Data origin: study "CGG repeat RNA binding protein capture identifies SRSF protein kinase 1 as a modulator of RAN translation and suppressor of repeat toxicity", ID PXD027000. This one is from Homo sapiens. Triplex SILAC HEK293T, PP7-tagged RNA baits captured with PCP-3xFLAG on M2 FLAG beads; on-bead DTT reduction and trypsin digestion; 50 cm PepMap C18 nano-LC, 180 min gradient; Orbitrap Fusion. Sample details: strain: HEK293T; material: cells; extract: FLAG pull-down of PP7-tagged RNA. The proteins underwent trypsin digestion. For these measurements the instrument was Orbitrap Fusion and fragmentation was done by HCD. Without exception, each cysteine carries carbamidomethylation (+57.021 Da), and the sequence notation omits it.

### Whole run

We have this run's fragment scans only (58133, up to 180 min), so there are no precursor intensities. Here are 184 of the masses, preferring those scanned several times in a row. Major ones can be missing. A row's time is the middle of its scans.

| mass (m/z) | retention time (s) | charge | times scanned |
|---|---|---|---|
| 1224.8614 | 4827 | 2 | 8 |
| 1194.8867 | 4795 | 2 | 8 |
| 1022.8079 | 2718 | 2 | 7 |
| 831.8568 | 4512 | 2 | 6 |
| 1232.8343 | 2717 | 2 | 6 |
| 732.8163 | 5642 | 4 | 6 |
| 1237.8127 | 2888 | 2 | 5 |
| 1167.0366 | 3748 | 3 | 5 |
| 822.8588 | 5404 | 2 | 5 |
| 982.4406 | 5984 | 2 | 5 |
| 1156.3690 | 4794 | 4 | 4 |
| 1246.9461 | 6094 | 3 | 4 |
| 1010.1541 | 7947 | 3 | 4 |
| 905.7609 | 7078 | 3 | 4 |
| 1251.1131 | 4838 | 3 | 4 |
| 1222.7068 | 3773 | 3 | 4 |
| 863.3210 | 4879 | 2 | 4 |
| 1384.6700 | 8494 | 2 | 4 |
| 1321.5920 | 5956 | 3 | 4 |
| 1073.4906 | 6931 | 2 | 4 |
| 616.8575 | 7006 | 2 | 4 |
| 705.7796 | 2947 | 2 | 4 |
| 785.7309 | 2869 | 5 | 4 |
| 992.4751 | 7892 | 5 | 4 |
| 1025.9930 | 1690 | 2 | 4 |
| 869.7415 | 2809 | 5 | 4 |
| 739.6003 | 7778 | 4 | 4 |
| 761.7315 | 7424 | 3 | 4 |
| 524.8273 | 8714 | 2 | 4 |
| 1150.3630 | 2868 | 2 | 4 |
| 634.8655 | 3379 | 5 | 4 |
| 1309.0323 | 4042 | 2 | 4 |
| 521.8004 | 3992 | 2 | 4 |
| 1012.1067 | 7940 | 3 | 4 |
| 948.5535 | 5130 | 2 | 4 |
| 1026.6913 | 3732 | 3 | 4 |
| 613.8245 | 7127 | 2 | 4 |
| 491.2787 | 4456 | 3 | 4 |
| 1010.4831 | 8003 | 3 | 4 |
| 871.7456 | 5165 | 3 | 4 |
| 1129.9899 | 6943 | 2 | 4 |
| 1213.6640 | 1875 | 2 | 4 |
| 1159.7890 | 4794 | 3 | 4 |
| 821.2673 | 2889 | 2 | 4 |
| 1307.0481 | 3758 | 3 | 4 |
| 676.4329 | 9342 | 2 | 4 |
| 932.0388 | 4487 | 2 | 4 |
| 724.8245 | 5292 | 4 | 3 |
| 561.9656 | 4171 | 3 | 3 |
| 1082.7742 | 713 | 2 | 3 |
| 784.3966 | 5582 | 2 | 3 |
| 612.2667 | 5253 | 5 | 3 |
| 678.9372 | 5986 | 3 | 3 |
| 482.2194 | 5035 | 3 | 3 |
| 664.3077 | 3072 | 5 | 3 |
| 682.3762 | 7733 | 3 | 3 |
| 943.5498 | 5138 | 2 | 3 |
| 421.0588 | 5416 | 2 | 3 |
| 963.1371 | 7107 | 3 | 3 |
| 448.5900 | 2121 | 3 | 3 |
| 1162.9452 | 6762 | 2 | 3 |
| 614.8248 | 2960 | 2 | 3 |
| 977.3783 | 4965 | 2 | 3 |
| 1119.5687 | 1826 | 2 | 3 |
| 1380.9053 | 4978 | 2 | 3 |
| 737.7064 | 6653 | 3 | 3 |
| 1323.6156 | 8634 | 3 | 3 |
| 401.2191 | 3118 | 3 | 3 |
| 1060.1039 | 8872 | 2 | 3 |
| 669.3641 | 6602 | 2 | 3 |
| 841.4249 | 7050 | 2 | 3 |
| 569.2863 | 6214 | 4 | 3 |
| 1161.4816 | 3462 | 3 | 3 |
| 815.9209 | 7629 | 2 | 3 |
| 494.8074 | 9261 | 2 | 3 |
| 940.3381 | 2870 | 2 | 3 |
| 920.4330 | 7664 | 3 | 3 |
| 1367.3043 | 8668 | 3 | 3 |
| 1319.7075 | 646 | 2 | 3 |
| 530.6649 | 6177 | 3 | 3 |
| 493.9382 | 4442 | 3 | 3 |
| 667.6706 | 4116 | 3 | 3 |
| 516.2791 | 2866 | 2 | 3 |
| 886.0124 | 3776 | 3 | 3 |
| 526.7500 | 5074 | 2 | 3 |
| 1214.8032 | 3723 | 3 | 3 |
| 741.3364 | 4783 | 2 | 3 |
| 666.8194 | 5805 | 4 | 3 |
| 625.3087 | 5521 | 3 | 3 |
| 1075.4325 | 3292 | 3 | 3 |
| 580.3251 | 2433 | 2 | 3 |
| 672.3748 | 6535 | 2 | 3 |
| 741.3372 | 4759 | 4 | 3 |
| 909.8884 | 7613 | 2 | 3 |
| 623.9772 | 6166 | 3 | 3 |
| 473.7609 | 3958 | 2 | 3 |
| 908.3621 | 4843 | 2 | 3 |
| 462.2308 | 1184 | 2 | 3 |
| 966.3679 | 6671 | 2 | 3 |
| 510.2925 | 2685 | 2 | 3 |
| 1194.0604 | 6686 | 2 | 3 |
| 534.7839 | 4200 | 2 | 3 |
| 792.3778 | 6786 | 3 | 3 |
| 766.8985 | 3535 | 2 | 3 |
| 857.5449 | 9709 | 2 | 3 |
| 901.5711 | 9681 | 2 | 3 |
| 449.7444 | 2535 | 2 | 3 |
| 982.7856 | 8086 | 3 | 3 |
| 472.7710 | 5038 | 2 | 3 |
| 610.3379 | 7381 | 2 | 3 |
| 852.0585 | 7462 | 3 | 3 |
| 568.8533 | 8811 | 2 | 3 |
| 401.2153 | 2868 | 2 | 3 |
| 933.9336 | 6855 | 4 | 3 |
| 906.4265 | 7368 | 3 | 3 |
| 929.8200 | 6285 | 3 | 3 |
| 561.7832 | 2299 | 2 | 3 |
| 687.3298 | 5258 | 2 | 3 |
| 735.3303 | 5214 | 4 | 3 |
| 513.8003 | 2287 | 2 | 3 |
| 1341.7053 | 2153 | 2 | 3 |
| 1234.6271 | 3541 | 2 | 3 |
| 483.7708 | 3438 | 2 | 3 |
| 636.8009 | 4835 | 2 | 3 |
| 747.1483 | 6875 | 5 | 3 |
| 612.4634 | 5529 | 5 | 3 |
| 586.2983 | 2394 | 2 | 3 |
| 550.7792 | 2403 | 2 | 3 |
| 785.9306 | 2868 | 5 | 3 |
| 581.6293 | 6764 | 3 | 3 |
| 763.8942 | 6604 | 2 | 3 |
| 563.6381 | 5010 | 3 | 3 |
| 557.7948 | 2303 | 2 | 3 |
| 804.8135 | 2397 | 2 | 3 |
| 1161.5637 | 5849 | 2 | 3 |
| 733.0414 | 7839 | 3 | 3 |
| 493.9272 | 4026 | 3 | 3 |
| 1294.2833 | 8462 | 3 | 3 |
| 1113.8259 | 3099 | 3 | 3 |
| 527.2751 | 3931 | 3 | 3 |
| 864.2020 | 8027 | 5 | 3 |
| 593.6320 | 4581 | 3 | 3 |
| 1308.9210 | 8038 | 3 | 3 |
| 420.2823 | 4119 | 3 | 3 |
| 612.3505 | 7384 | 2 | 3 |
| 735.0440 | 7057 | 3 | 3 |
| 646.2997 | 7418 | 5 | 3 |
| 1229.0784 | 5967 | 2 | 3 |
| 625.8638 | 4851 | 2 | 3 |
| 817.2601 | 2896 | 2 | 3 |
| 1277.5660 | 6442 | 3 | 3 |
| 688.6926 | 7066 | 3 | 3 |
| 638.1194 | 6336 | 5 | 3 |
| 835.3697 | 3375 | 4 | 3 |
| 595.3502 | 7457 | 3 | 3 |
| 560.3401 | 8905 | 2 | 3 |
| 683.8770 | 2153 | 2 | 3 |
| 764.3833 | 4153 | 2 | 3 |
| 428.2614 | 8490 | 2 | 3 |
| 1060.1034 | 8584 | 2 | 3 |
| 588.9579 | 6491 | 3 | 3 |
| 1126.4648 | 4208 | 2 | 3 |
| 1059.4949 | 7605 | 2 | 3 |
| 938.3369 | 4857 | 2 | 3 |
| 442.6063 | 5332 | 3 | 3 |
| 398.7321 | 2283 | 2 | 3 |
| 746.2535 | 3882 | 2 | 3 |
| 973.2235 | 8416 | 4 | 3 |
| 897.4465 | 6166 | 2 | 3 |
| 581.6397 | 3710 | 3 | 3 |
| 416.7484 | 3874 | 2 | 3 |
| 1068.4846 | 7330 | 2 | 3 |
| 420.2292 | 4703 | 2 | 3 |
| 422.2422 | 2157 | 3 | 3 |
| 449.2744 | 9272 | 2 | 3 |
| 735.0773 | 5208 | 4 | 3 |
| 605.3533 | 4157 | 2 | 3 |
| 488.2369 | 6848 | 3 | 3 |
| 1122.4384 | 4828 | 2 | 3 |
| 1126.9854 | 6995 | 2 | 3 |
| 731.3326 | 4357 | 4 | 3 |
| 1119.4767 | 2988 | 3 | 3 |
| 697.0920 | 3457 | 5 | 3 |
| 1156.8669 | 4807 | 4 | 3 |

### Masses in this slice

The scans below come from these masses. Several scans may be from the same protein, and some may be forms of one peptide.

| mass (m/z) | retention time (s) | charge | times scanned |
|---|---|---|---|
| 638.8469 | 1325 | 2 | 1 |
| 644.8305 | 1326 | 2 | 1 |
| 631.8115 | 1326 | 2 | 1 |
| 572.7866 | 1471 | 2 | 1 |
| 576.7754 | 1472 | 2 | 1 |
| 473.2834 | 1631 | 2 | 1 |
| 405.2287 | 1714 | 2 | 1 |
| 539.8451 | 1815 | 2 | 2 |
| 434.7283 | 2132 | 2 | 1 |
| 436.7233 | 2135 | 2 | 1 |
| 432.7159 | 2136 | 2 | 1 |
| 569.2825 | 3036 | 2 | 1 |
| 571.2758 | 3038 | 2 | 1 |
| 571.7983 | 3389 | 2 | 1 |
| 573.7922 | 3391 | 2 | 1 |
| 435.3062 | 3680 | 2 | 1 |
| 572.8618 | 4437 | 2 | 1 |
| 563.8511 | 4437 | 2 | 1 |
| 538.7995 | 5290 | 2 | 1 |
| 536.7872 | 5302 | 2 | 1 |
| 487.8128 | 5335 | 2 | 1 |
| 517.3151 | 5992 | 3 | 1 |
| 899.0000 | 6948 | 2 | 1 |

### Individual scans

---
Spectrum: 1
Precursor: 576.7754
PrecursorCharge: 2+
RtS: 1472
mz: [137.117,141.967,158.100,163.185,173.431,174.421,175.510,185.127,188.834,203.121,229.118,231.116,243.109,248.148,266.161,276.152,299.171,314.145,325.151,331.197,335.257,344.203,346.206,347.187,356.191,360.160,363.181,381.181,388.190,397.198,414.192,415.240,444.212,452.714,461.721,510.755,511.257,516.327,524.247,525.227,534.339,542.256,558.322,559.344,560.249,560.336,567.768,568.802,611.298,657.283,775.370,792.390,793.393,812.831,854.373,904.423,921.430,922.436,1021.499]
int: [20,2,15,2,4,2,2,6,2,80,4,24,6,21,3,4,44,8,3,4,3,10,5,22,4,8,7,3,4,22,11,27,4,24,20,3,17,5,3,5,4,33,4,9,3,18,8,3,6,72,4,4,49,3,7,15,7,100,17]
Sequence: MVEK(+8)DQDGGR(+10) 99%
Source protein: Small ribosomal subunit protein eS19 (RPS19, P39019)
Fragment ions:
m/z 922.436: y8
m/z 203.121: a2
m/z 657.283: y6
m/z 793.393: y7
m/z 299.171: y3
m/z 542.256: y5
m/z 231.116: b2
m/z 452.714: y8-H2O²⁺
m/z 397.198: y7²⁺
m/z 248.148: internal EK(+8)-H2O
m/z 461.721: y8²⁺
m/z 1021.499: y9
m/z 511.257: y9²⁺
m/z 904.423: y8-H2O
m/z 414.192: y4
m/z 360.160: b3
m/z 567.768: precursor-H2O²⁺
m/z 854.373: b7
m/z 611.298: b5
m/z 185.127: y1
m/z 525.227: y5-NH3
m/z 388.190: y7-H2O²⁺
m/z 229.118: internal VE
m/z 266.161: internal EK(+8)
m/z 524.247: y5-H2O

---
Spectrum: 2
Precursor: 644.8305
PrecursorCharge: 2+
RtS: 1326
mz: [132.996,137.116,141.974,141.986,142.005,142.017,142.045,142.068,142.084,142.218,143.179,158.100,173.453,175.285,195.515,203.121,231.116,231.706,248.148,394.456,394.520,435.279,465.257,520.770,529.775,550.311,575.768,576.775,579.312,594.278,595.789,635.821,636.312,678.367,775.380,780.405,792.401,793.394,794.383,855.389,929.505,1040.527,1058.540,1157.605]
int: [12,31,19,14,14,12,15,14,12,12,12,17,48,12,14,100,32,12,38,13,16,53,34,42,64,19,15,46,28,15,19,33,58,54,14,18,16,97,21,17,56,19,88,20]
Against scan 1, this peptide measures about 136.11 Da heavier. Shared peaks include scan 1's b2. Shifted by that mass: that scan's y3 to 435.279 (y4 here), y4 to 550.311 (y5 here), y5 to 678.367 (y6 here), y6 to 793.394 (y7 here), y7 to 929.505 (y8 here).
Sequence: MVEK(+8)DQDGGR(+10)K(+8) 99%
Source protein: Small ribosomal subunit protein eS19 (RPS19, P39019)
Fragment ions:
m/z 203.121: a2
m/z 793.394: y7
m/z 1058.540: y9
m/z 529.775: y9²⁺
m/z 636.312: precursor-NH3²⁺
m/z 929.505: y8
m/z 678.367: y6
m/z 435.279: y4
m/z 520.770: y9-H2O²⁺
m/z 465.257: y8²⁺
m/z 635.821: precursor-H2O²⁺
m/z 231.116: b2
m/z 137.116: y1-H2O
m/z 579.312: y10²⁺
m/z 1157.605: y10
m/z 1040.527: y9-H2O
m/z 550.311: y5
m/z 594.278: b5-NH3
m/z 775.380: y7-H2O

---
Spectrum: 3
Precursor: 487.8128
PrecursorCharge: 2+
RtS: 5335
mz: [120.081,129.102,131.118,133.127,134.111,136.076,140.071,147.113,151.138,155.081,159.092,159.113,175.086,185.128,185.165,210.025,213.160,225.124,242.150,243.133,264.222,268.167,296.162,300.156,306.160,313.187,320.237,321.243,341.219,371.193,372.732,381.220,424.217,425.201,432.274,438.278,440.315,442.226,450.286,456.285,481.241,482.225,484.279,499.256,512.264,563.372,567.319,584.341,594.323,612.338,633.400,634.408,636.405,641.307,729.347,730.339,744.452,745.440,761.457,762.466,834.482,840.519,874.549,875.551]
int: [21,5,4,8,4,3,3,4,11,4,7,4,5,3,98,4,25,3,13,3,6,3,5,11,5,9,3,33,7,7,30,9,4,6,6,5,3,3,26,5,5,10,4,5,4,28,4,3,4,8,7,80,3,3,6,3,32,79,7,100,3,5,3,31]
Sequence: VLQALEGLK(+4) 99%
Source protein: Small ribosomal subunit protein eS19 (RPS19, P39019)
Fragment ions:
m/z 762.466: y7
m/z 185.165: a2
m/z 634.408: y6
m/z 745.440: y7-NH3
m/z 321.243: y3
m/z 744.452: y7-H2O
m/z 875.551: y8
m/z 372.732: y7-H2O²⁺
m/z 563.372: y5
m/z 450.286: y4
m/z 213.160: b2
m/z 242.150: internal LQ
m/z 300.156: internal LEG
m/z 151.138: y1
m/z 313.187: internal LQA
m/z 133.127: y1-H2O
m/z 341.219: b3
m/z 371.193: internal ALEG
m/z 432.274: y4-H2O
m/z 264.222: y2
m/z 438.278: y8²⁺
m/z 134.111: y1-NH3
m/z 225.124: internal LE-H2O
m/z 243.133: internal LE
m/z 442.226: internal QALE
m/z 185.128: internal AL

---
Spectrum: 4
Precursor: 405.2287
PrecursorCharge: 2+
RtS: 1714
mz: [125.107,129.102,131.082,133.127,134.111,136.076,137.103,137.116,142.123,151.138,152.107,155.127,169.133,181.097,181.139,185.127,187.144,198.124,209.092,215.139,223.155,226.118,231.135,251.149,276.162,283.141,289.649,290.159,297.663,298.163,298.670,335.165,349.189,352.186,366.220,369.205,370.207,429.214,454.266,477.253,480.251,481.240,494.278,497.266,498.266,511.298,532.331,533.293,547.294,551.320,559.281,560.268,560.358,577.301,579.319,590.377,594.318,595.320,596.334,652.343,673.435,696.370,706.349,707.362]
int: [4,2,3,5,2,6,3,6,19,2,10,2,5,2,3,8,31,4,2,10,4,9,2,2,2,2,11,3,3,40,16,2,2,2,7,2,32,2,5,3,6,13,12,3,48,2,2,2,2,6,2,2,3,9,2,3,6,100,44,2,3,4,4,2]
Sequence: LTPQGQR(+10) 99%
Source protein: Small ribosomal subunit protein eS19 (RPS19, P39019)
Fragment ions:
m/z 595.320: y5
m/z 498.266: y4
m/z 298.163: y5²⁺
m/z 370.207: y3
m/z 187.144: a2
m/z 481.240: y4-NH3
m/z 289.649: y5-NH3²⁺
m/z 215.139: b2
m/z 226.118: internal PQ
m/z 185.127: y1
m/z 198.124: internal PQ-CO
m/z 696.370: y6
m/z 283.141: internal PQG

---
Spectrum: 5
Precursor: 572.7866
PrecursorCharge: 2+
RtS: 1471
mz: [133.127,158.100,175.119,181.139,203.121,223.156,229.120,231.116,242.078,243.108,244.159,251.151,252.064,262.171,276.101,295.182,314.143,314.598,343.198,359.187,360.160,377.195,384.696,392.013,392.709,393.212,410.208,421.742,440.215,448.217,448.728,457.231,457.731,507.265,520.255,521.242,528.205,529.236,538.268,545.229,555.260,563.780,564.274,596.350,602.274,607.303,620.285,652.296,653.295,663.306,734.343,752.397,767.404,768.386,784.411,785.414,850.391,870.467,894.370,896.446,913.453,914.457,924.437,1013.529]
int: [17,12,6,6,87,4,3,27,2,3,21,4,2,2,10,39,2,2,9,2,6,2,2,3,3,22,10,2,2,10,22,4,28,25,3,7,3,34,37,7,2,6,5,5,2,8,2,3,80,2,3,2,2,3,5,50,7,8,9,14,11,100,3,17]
Against scan 1, the neutral mass is about 7.98 Da lighter. The peaks in common include that scan's b2 and b3. Moved by the same mass, divided by the ion's charge: that scan's y7 to 785.414, y7²⁺ to 393.212, y8 to 914.457, y8²⁺ to 457.731, y9 to 1013.529.
Sequence: MVEK(+4)DQDGGR(+6) 99%
Source protein: Small ribosomal subunit protein eS19 (RPS19, P39019)
Fragment ions:
m/z 914.457: y8
m/z 203.121: a2
m/z 653.295: y6
m/z 785.414: y7
m/z 295.182: y3
m/z 538.268: y5
m/z 457.731: y8²⁺
m/z 231.116: b2
m/z 507.265: y9²⁺
m/z 393.212: y7²⁺
m/z 448.728: y8-H2O²⁺
m/z 244.159: internal EK(+4)-H2O
m/z 1013.529: y9
m/z 896.446: y8-H2O
m/z 410.208: y4
m/z 607.303: b5
m/z 521.242: y5-NH3
m/z 850.391: b7
m/z 360.160: b3
m/z 563.780: precursor-H2O²⁺
m/z 181.139: y1
m/z 564.274: precursor-NH3²⁺
m/z 768.386: y7-NH3
m/z 229.120: internal VE
m/z 520.255: y5-H2O
m/z 359.187: internal EK(+4)D-H2O
m/z 377.195: internal EK(+4)D
m/z 767.404: y7-H2O
m/z 384.696: y7-NH3²⁺
m/z 262.171: internal EK(+4)

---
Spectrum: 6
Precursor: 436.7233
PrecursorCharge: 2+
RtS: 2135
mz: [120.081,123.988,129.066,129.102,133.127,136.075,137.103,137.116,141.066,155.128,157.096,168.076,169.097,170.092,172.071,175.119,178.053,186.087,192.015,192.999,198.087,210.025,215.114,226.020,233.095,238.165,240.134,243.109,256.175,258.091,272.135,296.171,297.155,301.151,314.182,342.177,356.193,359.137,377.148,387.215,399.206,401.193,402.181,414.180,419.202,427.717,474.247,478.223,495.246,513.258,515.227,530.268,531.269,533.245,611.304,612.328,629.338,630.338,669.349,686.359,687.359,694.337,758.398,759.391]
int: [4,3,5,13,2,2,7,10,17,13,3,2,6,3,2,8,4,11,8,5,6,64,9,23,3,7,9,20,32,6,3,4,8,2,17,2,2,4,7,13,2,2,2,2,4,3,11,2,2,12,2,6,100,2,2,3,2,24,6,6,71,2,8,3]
Sequence: GGAGVGSMTK(+8) 99%
Source protein: Small ribosomal subunit protein eS19 (RPS19, P39019)
Fragment ions:
m/z 531.269: y5
m/z 687.359: y7
m/z 256.175: y2
m/z 630.338: y6
m/z 243.109: b4
m/z 314.182: a5
m/z 155.128: y1
m/z 387.215: y3
m/z 129.102: internal GV-CO
m/z 513.258: y5-H2O
m/z 474.247: y4
m/z 186.087: b3
m/z 137.116: y1-H2O
m/z 215.114: a4
m/z 758.398: y8
m/z 377.148: internal GSMT
m/z 238.165: y2-H2O
m/z 669.349: y7-H2O
m/z 129.066: internal GA
m/z 233.095: internal MT
m/z 157.096: internal GV
m/z 612.328: y6-H2O
m/z 427.717: precursor-H2O²⁺
m/z 168.076: b3-H2O
m/z 301.151: internal GVGS
m/z 342.177: b5

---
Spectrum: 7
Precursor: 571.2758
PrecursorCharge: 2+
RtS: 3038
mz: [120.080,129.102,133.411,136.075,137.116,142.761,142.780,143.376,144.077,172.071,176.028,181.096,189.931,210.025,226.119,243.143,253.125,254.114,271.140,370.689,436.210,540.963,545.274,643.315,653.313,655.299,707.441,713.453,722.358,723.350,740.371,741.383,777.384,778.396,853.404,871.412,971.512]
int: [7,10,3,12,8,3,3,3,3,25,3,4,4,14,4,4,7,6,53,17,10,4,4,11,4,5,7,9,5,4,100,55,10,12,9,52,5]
Sequence: NGVMPSHFSR(+10) 85%; alternatively something else 15%
Source protein: Small ribosomal subunit protein eS19 (RPS19, P39019)
Fragment ions:
m/z 740.371: y6
m/z 271.140: b3
m/z 871.412: y7
m/z 172.071: b2
m/z 370.689: y6²⁺
m/z 643.315: y5
m/z 436.210: y7²⁺
m/z 853.404: y7-H2O
m/z 120.080: immonium F
m/z 254.114: b3-NH3
m/z 722.358: y6-H2O
m/z 723.350: y6-NH3
m/z 243.143: a3
m/z 144.077: a2

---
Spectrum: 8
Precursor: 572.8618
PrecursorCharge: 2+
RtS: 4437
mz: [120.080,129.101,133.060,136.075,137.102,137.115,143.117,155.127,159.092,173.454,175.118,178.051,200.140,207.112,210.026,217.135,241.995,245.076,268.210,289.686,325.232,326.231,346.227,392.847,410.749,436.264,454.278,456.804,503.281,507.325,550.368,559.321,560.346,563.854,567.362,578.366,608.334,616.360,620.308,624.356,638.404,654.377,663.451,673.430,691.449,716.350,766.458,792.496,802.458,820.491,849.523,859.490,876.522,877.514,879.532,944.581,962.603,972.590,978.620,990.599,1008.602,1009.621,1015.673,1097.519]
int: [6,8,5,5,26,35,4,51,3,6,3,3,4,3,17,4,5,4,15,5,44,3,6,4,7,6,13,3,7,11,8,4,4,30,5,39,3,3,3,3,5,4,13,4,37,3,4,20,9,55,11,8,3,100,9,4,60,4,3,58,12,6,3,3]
Sequence: R(+10)VLQALEGLK(+8) 99%
Source protein: Small ribosomal subunit protein eS19 (RPS19, P39019)
Fragment ions:
m/z 877.514: b8
m/z 962.603: a9
m/z 990.599: b9
m/z 820.491: b7
m/z 155.127: y1
m/z 325.232: y3
m/z 578.366: b5
m/z 691.449: b6
m/z 137.115: y1-H2O
m/z 563.854: precursor-H2O²⁺
m/z 792.496: a7
m/z 268.210: y2
m/z 454.278: y4
m/z 663.451: a6
m/z 507.325: b4
m/z 849.523: a8
m/z 879.532: y8
m/z 859.490: b8-H2O
m/z 550.368: a5
m/z 410.749: b7²⁺
m/z 436.264: y4-H2O
m/z 346.227: b6²⁺
m/z 638.404: y6
m/z 289.686: b5²⁺
m/z 567.362: y5
m/z 560.346: b5-H2O
m/z 766.458: y7
m/z 673.430: b6-H2O
m/z 972.590: b9-H2O
m/z 978.620: y9

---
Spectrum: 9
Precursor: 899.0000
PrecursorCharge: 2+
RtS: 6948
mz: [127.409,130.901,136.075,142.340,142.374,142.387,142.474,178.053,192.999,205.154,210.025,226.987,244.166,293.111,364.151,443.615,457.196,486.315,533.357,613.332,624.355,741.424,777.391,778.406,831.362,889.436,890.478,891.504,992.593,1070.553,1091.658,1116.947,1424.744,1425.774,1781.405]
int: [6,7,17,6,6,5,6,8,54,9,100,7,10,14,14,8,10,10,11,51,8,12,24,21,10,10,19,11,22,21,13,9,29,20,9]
Sequence: YEAAGTLVTLSSAPTAIK(+4) 90%
Source protein: Coatomer subunit beta (COPB1, P53618)
Fragment ions:
m/z 992.593: y10
m/z 890.478: precursor-NH3²⁺
m/z 136.075: immonium Y
m/z 293.111: b2
m/z 364.151: b3
m/z 1091.658: y11
m/z 533.357: y5

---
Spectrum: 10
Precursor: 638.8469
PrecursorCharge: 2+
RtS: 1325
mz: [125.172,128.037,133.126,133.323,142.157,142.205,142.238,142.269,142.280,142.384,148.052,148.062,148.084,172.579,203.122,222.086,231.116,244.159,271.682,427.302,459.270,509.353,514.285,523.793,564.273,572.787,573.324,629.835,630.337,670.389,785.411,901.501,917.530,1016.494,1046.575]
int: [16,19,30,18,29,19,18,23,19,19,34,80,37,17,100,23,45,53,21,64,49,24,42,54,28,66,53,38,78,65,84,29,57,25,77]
Relative to scan 5, this peptide measures about 132.12 Da heavier. The peaks in common include scan 5's b2. Moved by the same mass, divided by the ion's charge: that scan's y3 to 427.302 (y4 here), y5 to 670.389 (y6 here), y6 to 785.411 (y7 here), y7 to 917.530 (y8 here), y7²⁺ to 459.270 (y8²⁺ here).
Sequence: MVEK(+4)DQDGGR(+6)K(+4) 99%
Source protein: Small ribosomal subunit protein eS19 (RPS19, P39019)
Fragment ions:
m/z 203.122: a2
m/z 785.411: y7
m/z 630.337: precursor-NH3²⁺
m/z 1046.575: y9
m/z 670.389: y6
m/z 427.302: y4
m/z 917.530: y8
m/z 523.793: y9²⁺
m/z 573.324: y10²⁺
m/z 459.270: y8²⁺
m/z 231.116: b2
m/z 629.835: precursor-H2O²⁺
m/z 133.126: y1-H2O

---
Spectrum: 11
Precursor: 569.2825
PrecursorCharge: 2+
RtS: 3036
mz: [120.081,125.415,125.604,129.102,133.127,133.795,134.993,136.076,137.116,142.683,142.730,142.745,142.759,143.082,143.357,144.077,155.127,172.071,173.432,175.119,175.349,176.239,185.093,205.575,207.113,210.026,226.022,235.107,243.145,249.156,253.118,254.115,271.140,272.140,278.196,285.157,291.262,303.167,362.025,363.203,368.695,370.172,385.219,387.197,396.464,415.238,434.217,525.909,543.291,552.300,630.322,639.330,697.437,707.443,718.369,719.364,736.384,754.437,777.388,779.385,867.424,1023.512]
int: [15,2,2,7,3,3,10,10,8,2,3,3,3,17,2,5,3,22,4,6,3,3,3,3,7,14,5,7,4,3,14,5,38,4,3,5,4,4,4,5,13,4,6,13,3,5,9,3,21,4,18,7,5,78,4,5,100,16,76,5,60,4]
Against scan 7, this peptide measures about 3.99 Da lighter. Shared peaks include scan 7's b2 and b3. Shifted by that mass, divided by the ion's charge: scan 7's y5 to 639.330, y6 to 736.384, y6²⁺ to 368.695, y7 to 867.424, y7²⁺ to 434.217.
Sequence: NGVMPSHFSR(+6) 99%
Source protein: Small ribosomal subunit protein eS19 (RPS19, P39019)
Fragment ions:
m/z 736.384: y6
m/z 867.424: y7
m/z 271.140: b3
m/z 172.071: b2
m/z 120.081: immonium F
m/z 368.695: y6²⁺
m/z 434.217: y7²⁺
m/z 639.330: y5
m/z 235.107: internal FS
m/z 207.113: internal FS-CO
m/z 254.115: b3-NH3
m/z 719.364: y6-NH3
m/z 415.238: y3
m/z 144.077: a2
m/z 243.145: a3
m/z 552.300: y4
m/z 1023.512: y9
m/z 718.369: y6-H2O
m/z 185.093: internal PS

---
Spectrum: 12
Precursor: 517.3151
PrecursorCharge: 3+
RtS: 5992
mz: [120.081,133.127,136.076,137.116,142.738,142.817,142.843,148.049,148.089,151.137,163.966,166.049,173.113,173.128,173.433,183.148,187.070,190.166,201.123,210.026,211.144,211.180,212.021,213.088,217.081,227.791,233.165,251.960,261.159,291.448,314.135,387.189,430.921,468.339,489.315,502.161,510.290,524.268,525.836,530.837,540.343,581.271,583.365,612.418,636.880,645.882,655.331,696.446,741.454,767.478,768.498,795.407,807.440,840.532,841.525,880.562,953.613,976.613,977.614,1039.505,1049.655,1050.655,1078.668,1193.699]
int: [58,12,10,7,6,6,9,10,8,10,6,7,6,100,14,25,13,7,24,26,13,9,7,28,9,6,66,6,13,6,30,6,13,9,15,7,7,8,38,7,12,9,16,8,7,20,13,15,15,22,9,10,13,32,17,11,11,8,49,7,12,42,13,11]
Sequence: SLGEIPIVESEIK(+4)K(+4) 99%
Source protein: Coatomer subunit beta (COPB1, P53618)
Fragment ions:
m/z 173.128: a2
m/z 1050.655: y9
m/z 525.836: y9²⁺
m/z 840.532: y7
m/z 201.123: b2
m/z 741.454: y6
m/z 655.331: internal PIVESE
m/z 133.127: y1-H2O
m/z 953.613: y8
m/z 151.137: y1
m/z 612.418: y5
m/z 387.189: b4

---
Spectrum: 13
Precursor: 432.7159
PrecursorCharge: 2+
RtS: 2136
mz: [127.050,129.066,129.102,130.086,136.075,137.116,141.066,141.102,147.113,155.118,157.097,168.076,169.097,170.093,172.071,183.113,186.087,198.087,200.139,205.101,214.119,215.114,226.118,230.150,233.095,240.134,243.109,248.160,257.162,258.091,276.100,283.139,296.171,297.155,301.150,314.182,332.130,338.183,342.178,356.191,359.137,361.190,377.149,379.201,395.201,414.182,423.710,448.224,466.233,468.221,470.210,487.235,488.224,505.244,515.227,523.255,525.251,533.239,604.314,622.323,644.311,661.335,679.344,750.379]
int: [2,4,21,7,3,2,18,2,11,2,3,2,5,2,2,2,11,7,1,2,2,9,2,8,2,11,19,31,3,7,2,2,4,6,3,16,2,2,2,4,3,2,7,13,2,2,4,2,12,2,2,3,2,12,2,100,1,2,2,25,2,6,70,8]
Against scan 6, this peptide measures about 8.01 Da lighter. Shared peaks include that scan's b3, b4 and b5. Shifted by that mass: that scan's y1 to 147.113, y2 to 248.160, y3 to 379.201, y4 to 466.233, y5 to 523.255.
Sequence: GGAGVGSMTK 99%
Source protein: Small ribosomal subunit protein eS19 (RPS19, P39019)
Fragment ions:
m/z 523.255: y5
m/z 679.344: y7
m/z 248.160: y2
m/z 622.323: y6
m/z 129.102: y1-H2O
m/z 243.109: b4
m/z 314.182: a5
m/z 379.201: y3
m/z 466.233: y4
m/z 505.244: y5-H2O
m/z 186.087: b3
m/z 147.113: y1
m/z 215.114: a4
m/z 750.379: y8
m/z 230.150: y2-H2O
m/z 258.091: internal GSM-H2O
m/z 130.086: y1-NH3
m/z 377.149: internal GSMT
m/z 661.335: y7-H2O
m/z 129.066: internal GA
m/z 423.710: precursor-H2O²⁺
m/z 301.150: internal GVGS
m/z 157.097: internal GV
m/z 233.095: internal MT
m/z 448.224: y4-H2O
m/z 168.076: b3-H2O
m/z 604.314: y6-H2O
m/z 205.101: internal MT-CO
m/z 342.178: b5
m/z 361.190: y3-H2O
m/z 276.100: internal GSM
m/z 468.221: b7-H2O
m/z 395.201: y9-H2O²⁺
m/z 214.119: internal GVG

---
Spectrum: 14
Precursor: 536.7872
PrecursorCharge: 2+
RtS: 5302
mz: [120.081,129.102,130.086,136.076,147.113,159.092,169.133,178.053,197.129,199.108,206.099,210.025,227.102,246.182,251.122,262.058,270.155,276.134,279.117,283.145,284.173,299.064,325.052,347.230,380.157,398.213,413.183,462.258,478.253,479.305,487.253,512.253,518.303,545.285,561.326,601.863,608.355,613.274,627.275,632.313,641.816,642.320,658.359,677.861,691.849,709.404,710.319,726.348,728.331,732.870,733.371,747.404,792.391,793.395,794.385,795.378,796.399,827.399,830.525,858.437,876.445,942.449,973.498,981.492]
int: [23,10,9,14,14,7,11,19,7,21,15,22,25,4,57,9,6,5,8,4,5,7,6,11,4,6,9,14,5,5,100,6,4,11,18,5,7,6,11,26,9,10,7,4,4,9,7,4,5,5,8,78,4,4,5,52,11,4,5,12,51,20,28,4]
Sequence: VPEWVDTVK 99%
Source protein: Small ribosomal subunit protein eS19 (RPS19, P39019)
Fragment ions:
m/z 487.253: y8²⁺
m/z 747.404: y6
m/z 876.445: y7
m/z 973.498: y8
m/z 227.102: internal PE
m/z 199.108: internal PE-CO
m/z 561.326: y5
m/z 147.113: y1
m/z 462.258: y4
m/z 858.437: y7-H2O
m/z 627.275: internal PEWVD
m/z 169.133: a2
m/z 347.230: y3
m/z 129.102: y1-H2O
m/z 130.086: y1-NH3
m/z 413.183: internal PEW
m/z 159.092: immonium W
m/z 197.129: b2
m/z 512.253: b4
m/z 728.331: internal PEWVDT
m/z 478.253: y8-H2O²⁺
m/z 827.399: b7
m/z 726.348: b6
m/z 246.182: y2

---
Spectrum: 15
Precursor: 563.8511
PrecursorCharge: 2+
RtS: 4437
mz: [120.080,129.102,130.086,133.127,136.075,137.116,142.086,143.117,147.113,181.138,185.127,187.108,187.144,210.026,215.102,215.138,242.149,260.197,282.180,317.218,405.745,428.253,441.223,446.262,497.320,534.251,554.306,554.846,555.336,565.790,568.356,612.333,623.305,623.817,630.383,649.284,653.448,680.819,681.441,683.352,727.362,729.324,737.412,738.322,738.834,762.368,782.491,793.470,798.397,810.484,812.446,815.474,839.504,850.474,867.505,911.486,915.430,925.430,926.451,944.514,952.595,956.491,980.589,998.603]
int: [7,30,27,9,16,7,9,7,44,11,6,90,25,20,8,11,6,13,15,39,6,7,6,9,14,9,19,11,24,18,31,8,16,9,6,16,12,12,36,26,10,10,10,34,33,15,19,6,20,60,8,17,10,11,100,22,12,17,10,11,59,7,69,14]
Sequence: RVLQALEGLK 99%
Source protein: Small ribosomal subunit protein eS19 (RPS19, P39019)
Fragment ions:
m/z 867.505: b8
m/z 980.589: b9
m/z 810.484: b7
m/z 952.595: a9
m/z 147.113: y1
m/z 317.218: y3
m/z 681.441: b6
m/z 568.356: b5
m/z 129.102: y1-H2O
m/z 130.086: y1-NH3
m/z 555.336: precursor-NH3²⁺
m/z 782.491: a7
m/z 497.320: b4
m/z 260.197: y2
m/z 653.448: a6
m/z 850.474: b8-NH3
m/z 554.846: precursor-H2O²⁺
m/z 446.262: y4
m/z 428.253: y4-H2O
m/z 630.383: y6
m/z 185.127: internal AL
m/z 242.149: internal LQ
m/z 405.745: b7²⁺

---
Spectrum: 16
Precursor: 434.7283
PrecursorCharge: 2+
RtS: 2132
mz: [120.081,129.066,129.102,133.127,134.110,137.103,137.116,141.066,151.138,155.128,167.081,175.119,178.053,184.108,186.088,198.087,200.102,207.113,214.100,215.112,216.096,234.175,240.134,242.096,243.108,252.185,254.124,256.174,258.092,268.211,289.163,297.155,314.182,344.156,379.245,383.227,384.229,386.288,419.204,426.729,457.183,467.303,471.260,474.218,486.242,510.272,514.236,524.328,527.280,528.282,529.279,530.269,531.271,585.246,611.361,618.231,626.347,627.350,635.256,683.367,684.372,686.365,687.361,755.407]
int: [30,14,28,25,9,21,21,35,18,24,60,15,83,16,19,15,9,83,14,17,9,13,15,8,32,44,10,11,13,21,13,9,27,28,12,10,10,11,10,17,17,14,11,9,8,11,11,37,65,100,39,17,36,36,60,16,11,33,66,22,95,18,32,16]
Against scan 13, this peptide measures about 4.02 Da heavier. Recurring here: that scan's b3 and b4. Shifted by that mass: that scan's y1 to 151.138, y2 to 252.185, y3 to 383.227, y5 to 527.280, y6 to 626.347.
Sequence: GGAGVGSMTK(+4) 90%
Source protein: Small ribosomal subunit protein eS19 (RPS19, P39019)
Fragment ions:
m/z 527.280: y5
m/z 252.185: y2
m/z 243.108: b4
m/z 133.127: y1-H2O
m/z 683.367: y7
m/z 186.088: b3
m/z 151.138: y1
m/z 215.112: a4
m/z 234.175: y2-H2O
m/z 626.347: y6
m/z 383.227: y3
m/z 134.110: y1-NH3

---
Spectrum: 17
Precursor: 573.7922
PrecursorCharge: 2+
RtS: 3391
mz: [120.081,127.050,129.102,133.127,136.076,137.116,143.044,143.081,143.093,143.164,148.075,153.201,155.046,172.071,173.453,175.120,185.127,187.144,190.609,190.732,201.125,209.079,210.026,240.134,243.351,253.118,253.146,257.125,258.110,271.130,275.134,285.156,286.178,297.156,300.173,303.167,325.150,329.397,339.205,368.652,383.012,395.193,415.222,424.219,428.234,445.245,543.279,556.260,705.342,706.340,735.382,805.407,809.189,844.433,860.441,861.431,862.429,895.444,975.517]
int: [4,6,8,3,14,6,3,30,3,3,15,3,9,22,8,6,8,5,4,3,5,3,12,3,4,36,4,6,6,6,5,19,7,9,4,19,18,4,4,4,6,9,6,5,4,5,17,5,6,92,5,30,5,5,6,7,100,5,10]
Sequence: GNLGVYQETR(+10) 99%
Source protein: CD2 antigen cytoplasmic tail-binding protein 2 (CD2BP2, O95400)
Fragment ions:
m/z 862.429: y7
m/z 706.340: y5
m/z 805.407: y6
m/z 172.071: b2
m/z 285.156: b3
m/z 325.150: b4-NH3
m/z 543.279: y4
m/z 136.076: immonium Y
m/z 975.517: y8
m/z 155.046: b2-NH3
m/z 185.127: y1
m/z 286.178: y2
m/z 258.110: internal QE
m/z 415.222: y3
m/z 424.219: b5-NH3

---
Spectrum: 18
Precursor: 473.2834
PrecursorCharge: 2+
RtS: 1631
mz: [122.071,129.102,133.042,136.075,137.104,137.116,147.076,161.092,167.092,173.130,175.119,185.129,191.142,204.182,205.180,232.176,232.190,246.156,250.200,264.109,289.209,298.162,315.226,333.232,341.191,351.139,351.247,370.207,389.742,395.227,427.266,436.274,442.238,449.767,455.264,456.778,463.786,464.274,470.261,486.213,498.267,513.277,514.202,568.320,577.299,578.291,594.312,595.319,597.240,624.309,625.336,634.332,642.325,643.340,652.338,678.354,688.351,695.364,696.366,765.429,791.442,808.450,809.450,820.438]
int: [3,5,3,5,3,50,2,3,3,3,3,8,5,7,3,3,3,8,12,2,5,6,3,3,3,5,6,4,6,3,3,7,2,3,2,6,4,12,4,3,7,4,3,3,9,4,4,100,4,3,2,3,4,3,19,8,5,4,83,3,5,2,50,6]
Against scan 4, this peptide measures about 136.11 Da heavier. The peaks in common include scan 4's y1, y3, y4, y5, y5²⁺ and y6. Shifted by that mass: that scan's b2 to 351.247 (b3 here).
Sequence: K(+8)LTPQGQR(+10) 99%
Source protein: Small ribosomal subunit protein eS19 (RPS19, P39019)
Fragment ions:
m/z 595.319: y5
m/z 696.366: y6
m/z 809.450: y7
m/z 250.200: b2
m/z 464.274: precursor-H2O²⁺
m/z 678.354: y6-H2O
m/z 185.129: y1
m/z 498.267: y4
m/z 298.162: y5²⁺
m/z 351.247: b3
m/z 791.442: y7-H2O
m/z 370.207: y3
m/z 578.291: y5-NH3
m/z 232.190: b2-H2O

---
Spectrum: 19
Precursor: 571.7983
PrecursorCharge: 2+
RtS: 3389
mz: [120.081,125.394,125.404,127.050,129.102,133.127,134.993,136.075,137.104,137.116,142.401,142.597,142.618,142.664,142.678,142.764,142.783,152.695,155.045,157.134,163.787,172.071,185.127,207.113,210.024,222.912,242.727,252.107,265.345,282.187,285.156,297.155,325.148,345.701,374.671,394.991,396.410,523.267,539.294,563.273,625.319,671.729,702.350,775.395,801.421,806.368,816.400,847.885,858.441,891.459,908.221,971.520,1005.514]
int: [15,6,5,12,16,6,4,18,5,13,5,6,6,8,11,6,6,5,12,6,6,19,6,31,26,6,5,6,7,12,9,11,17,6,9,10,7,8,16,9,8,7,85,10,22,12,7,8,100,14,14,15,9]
Compared with scan 17, the neutral mass is about 3.99 Da lighter. The peaks in common include that scan's b2 and b3. Shifted by that mass: that scan's y2 to 282.187, y4 to 539.294, y5 to 702.350, y6 to 801.421, y7 to 858.441.
Sequence: GNLGVYQETR(+6) 99%
Source protein: CD2 antigen cytoplasmic tail-binding protein 2 (CD2BP2, O95400)
Fragment ions:
m/z 858.441: y7
m/z 702.350: y5
m/z 801.421: y6
m/z 172.071: b2
m/z 136.075: immonium Y
m/z 325.148: b4-NH3
m/z 539.294: y4
m/z 971.520: y8
m/z 282.187: y2
m/z 155.045: b2-NH3
m/z 285.156: b3

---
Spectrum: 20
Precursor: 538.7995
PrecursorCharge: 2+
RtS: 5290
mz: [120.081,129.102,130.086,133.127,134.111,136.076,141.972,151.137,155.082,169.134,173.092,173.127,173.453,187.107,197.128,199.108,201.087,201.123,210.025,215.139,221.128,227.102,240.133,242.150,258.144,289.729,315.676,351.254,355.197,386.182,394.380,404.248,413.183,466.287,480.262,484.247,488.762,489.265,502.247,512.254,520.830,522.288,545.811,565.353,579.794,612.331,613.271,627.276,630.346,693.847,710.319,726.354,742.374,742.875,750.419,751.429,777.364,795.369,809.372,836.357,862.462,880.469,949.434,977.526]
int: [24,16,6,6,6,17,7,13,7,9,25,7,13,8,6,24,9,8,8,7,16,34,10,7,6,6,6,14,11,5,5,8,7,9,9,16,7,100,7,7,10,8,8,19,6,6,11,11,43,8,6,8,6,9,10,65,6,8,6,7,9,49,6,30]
Compared with scan 14, the neutral mass is about 4.02 Da heavier. The peaks in common include scan 14's b2, b4 and b6. Moved by the same mass: that scan's y1 to 151.137, y3 to 351.254, y4 to 466.287, y5 to 565.353, y6 to 751.429.
Sequence: VPEWVDTVK(+4) 99%
Source protein: Small ribosomal subunit protein eS19 (RPS19, P39019)
Fragment ions:
m/z 489.265: y8²⁺
m/z 751.429: y6
m/z 880.469: y7
m/z 227.102: internal PE
m/z 977.526: y8
m/z 199.108: internal PE-CO
m/z 565.353: y5
m/z 351.254: y3
m/z 151.137: y1
m/z 627.276: internal PEWVD
m/z 862.462: y7-H2O
m/z 480.262: y8-H2O²⁺
m/z 169.134: a2
m/z 466.287: y4
m/z 726.354: b6
m/z 201.123: internal TV
m/z 173.127: internal TV-CO
m/z 413.183: internal PEW
m/z 512.254: b4
m/z 197.128: b2
m/z 134.111: y1-NH3
m/z 809.372: b7-H2O
m/z 133.127: y1-H2O

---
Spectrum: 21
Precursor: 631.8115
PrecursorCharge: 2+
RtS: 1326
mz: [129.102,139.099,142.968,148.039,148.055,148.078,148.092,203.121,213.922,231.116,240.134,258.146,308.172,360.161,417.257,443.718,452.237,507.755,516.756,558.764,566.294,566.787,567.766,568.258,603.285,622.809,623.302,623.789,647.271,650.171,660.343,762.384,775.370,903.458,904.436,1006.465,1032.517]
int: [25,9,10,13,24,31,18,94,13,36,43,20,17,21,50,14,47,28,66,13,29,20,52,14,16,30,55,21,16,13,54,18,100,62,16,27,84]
Against scan 10, this peptide measures about 14.07 Da lighter. Recurring here: scan 10's b2. Moved by the same mass, divided by the ion's charge: scan 10's y8 to 903.458, y8²⁺ to 452.237, y9 to 1032.517, y9²⁺ to 516.756, y10²⁺ to 566.294.
Sequence: MVEKDQDGGRK 99%
Source protein: Small ribosomal subunit protein eS19 (RPS19, P39019)
Fragment ions:
m/z 775.370: y7
m/z 203.121: a2
m/z 1032.517: y9
m/z 516.756: y9²⁺
m/z 903.458: y8
m/z 623.302: precursor-NH3²⁺
m/z 660.343: y6
m/z 417.257: y4
m/z 452.237: y8²⁺
m/z 240.134: internal EK-H2O
m/z 231.116: b2
m/z 622.809: precursor-H2O²⁺
m/z 566.294: y10²⁺
m/z 507.755: y9-H2O²⁺
m/z 129.102: y1-H2O
m/z 360.161: b3
m/z 258.146: internal EK
m/z 603.285: b5
m/z 443.718: y8-NH3²⁺
m/z 558.764: b10²⁺

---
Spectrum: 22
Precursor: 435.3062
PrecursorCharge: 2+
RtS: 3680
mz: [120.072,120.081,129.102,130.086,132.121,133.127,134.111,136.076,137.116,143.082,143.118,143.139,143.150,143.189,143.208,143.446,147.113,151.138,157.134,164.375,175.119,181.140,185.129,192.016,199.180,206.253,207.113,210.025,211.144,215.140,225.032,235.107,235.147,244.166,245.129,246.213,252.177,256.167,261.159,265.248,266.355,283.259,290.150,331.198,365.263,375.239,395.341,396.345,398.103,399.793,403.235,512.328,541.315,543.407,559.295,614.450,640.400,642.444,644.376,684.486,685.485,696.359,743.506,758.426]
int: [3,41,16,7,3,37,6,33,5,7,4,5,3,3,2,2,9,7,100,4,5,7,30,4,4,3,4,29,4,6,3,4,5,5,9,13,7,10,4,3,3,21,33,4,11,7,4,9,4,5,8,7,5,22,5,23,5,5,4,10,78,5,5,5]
Sequence: ALAAFLK(+4)K(+4) 99%
Source protein: Small ribosomal subunit protein eS19 (RPS19, P39019)
Fragment ions:
m/z 157.134: a2
m/z 685.485: y6
m/z 120.081: immonium F
m/z 133.127: y1-H2O
m/z 290.150: internal AAF
m/z 185.129: b2
m/z 614.450: y5
m/z 543.407: y4
m/z 283.259: y2
m/z 246.213: internal LK(+4)
m/z 256.167: b3
m/z 396.345: y3
m/z 403.235: internal LAAF
m/z 151.138: y1
m/z 143.082: internal AA
m/z 134.111: y1-NH3
m/z 399.793: y7²⁺
m/z 261.159: internal FL
m/z 265.248: y2-H2O

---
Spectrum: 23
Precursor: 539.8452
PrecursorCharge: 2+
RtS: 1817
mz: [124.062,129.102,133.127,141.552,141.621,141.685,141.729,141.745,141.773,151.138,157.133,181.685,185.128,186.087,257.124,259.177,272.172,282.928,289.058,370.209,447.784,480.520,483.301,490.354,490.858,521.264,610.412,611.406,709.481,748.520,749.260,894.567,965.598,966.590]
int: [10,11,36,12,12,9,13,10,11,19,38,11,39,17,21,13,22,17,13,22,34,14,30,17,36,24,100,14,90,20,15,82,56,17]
Sequence: IAGQVAAANK(+4)K(+4) 99%
Source protein: Small ribosomal subunit protein eS19 (RPS19, P39019)
Fragment ions:
m/z 610.412: y6
m/z 709.481: y7
m/z 894.567: y9
m/z 965.598: y10
m/z 185.128: b2
m/z 157.133: a2
m/z 133.127: y1-H2O
m/z 447.784: y9²⁺
m/z 483.301: y10²⁺
m/z 370.209: b4
m/z 257.124: internal AGQ
m/z 151.138: y1
m/z 186.087: internal GQ

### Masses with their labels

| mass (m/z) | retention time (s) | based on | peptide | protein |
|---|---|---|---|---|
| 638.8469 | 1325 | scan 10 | MVEK(+4)DQDGGR(+6)K(+4) | RPS19 |
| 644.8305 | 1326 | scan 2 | MVEK(+8)DQDGGR(+10)K(+8) | RPS19 |
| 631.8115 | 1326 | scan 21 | MVEKDQDGGRK | RPS19 |
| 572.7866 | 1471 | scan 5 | MVEK(+4)DQDGGR(+6) | RPS19 |
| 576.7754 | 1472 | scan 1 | MVEK(+8)DQDGGR(+10) | RPS19 |
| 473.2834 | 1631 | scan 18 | K(+8)LTPQGQR(+10) | RPS19 |
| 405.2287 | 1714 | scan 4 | LTPQGQR(+10) | RPS19 |
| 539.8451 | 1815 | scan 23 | IAGQVAAANK(+4)K(+4) | RPS19 |
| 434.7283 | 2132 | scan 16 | GGAGVGSMTK(+4) | RPS19 |
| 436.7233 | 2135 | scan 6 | GGAGVGSMTK(+8) | RPS19 |
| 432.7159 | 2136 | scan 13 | GGAGVGSMTK | RPS19 |
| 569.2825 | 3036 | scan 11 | NGVMPSHFSR(+6) | RPS19 |
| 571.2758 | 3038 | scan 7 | NGVMPSHFSR(+10) | RPS19 |
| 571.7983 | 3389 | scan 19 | GNLGVYQETR(+6) | CD2BP2 |
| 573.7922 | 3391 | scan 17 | GNLGVYQETR(+10) | CD2BP2 |
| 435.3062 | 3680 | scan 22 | ALAAFLK(+4)K(+4) | RPS19 |
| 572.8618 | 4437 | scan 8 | R(+10)VLQALEGLK(+8) | RPS19 |
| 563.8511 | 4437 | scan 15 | RVLQALEGLK | RPS19 |
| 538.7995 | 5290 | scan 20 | VPEWVDTVK(+4) | RPS19 |
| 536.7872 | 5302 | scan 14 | VPEWVDTVK | RPS19 |
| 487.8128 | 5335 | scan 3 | VLQALEGLK(+4) | RPS19 |
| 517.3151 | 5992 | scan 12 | SLGEIPIVESEIK(+4)K(+4) | COPB1 |
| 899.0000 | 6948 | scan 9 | YEAAGTLVTLSSAPTAIK(+4) | COPB1 |

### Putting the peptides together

- Scans 1, 2, 3, 4, 5, 6, 7, 8, 10, 11, 13, 14, 15, 16, 18, 20, 21, 22 and 23: 11 peptides of Small ribosomal subunit protein eS19 (RPS19, P39019). These scans cover residues 17-24, 30-38, 68-77, 85-94, 102-129 and 134-144 of its 145 residues.
- Scans 9 and 12: 2 peptides of Coatomer subunit beta (COPB1, P53618). These scans cover residues 262-279 and 482-495 of its 953 residues.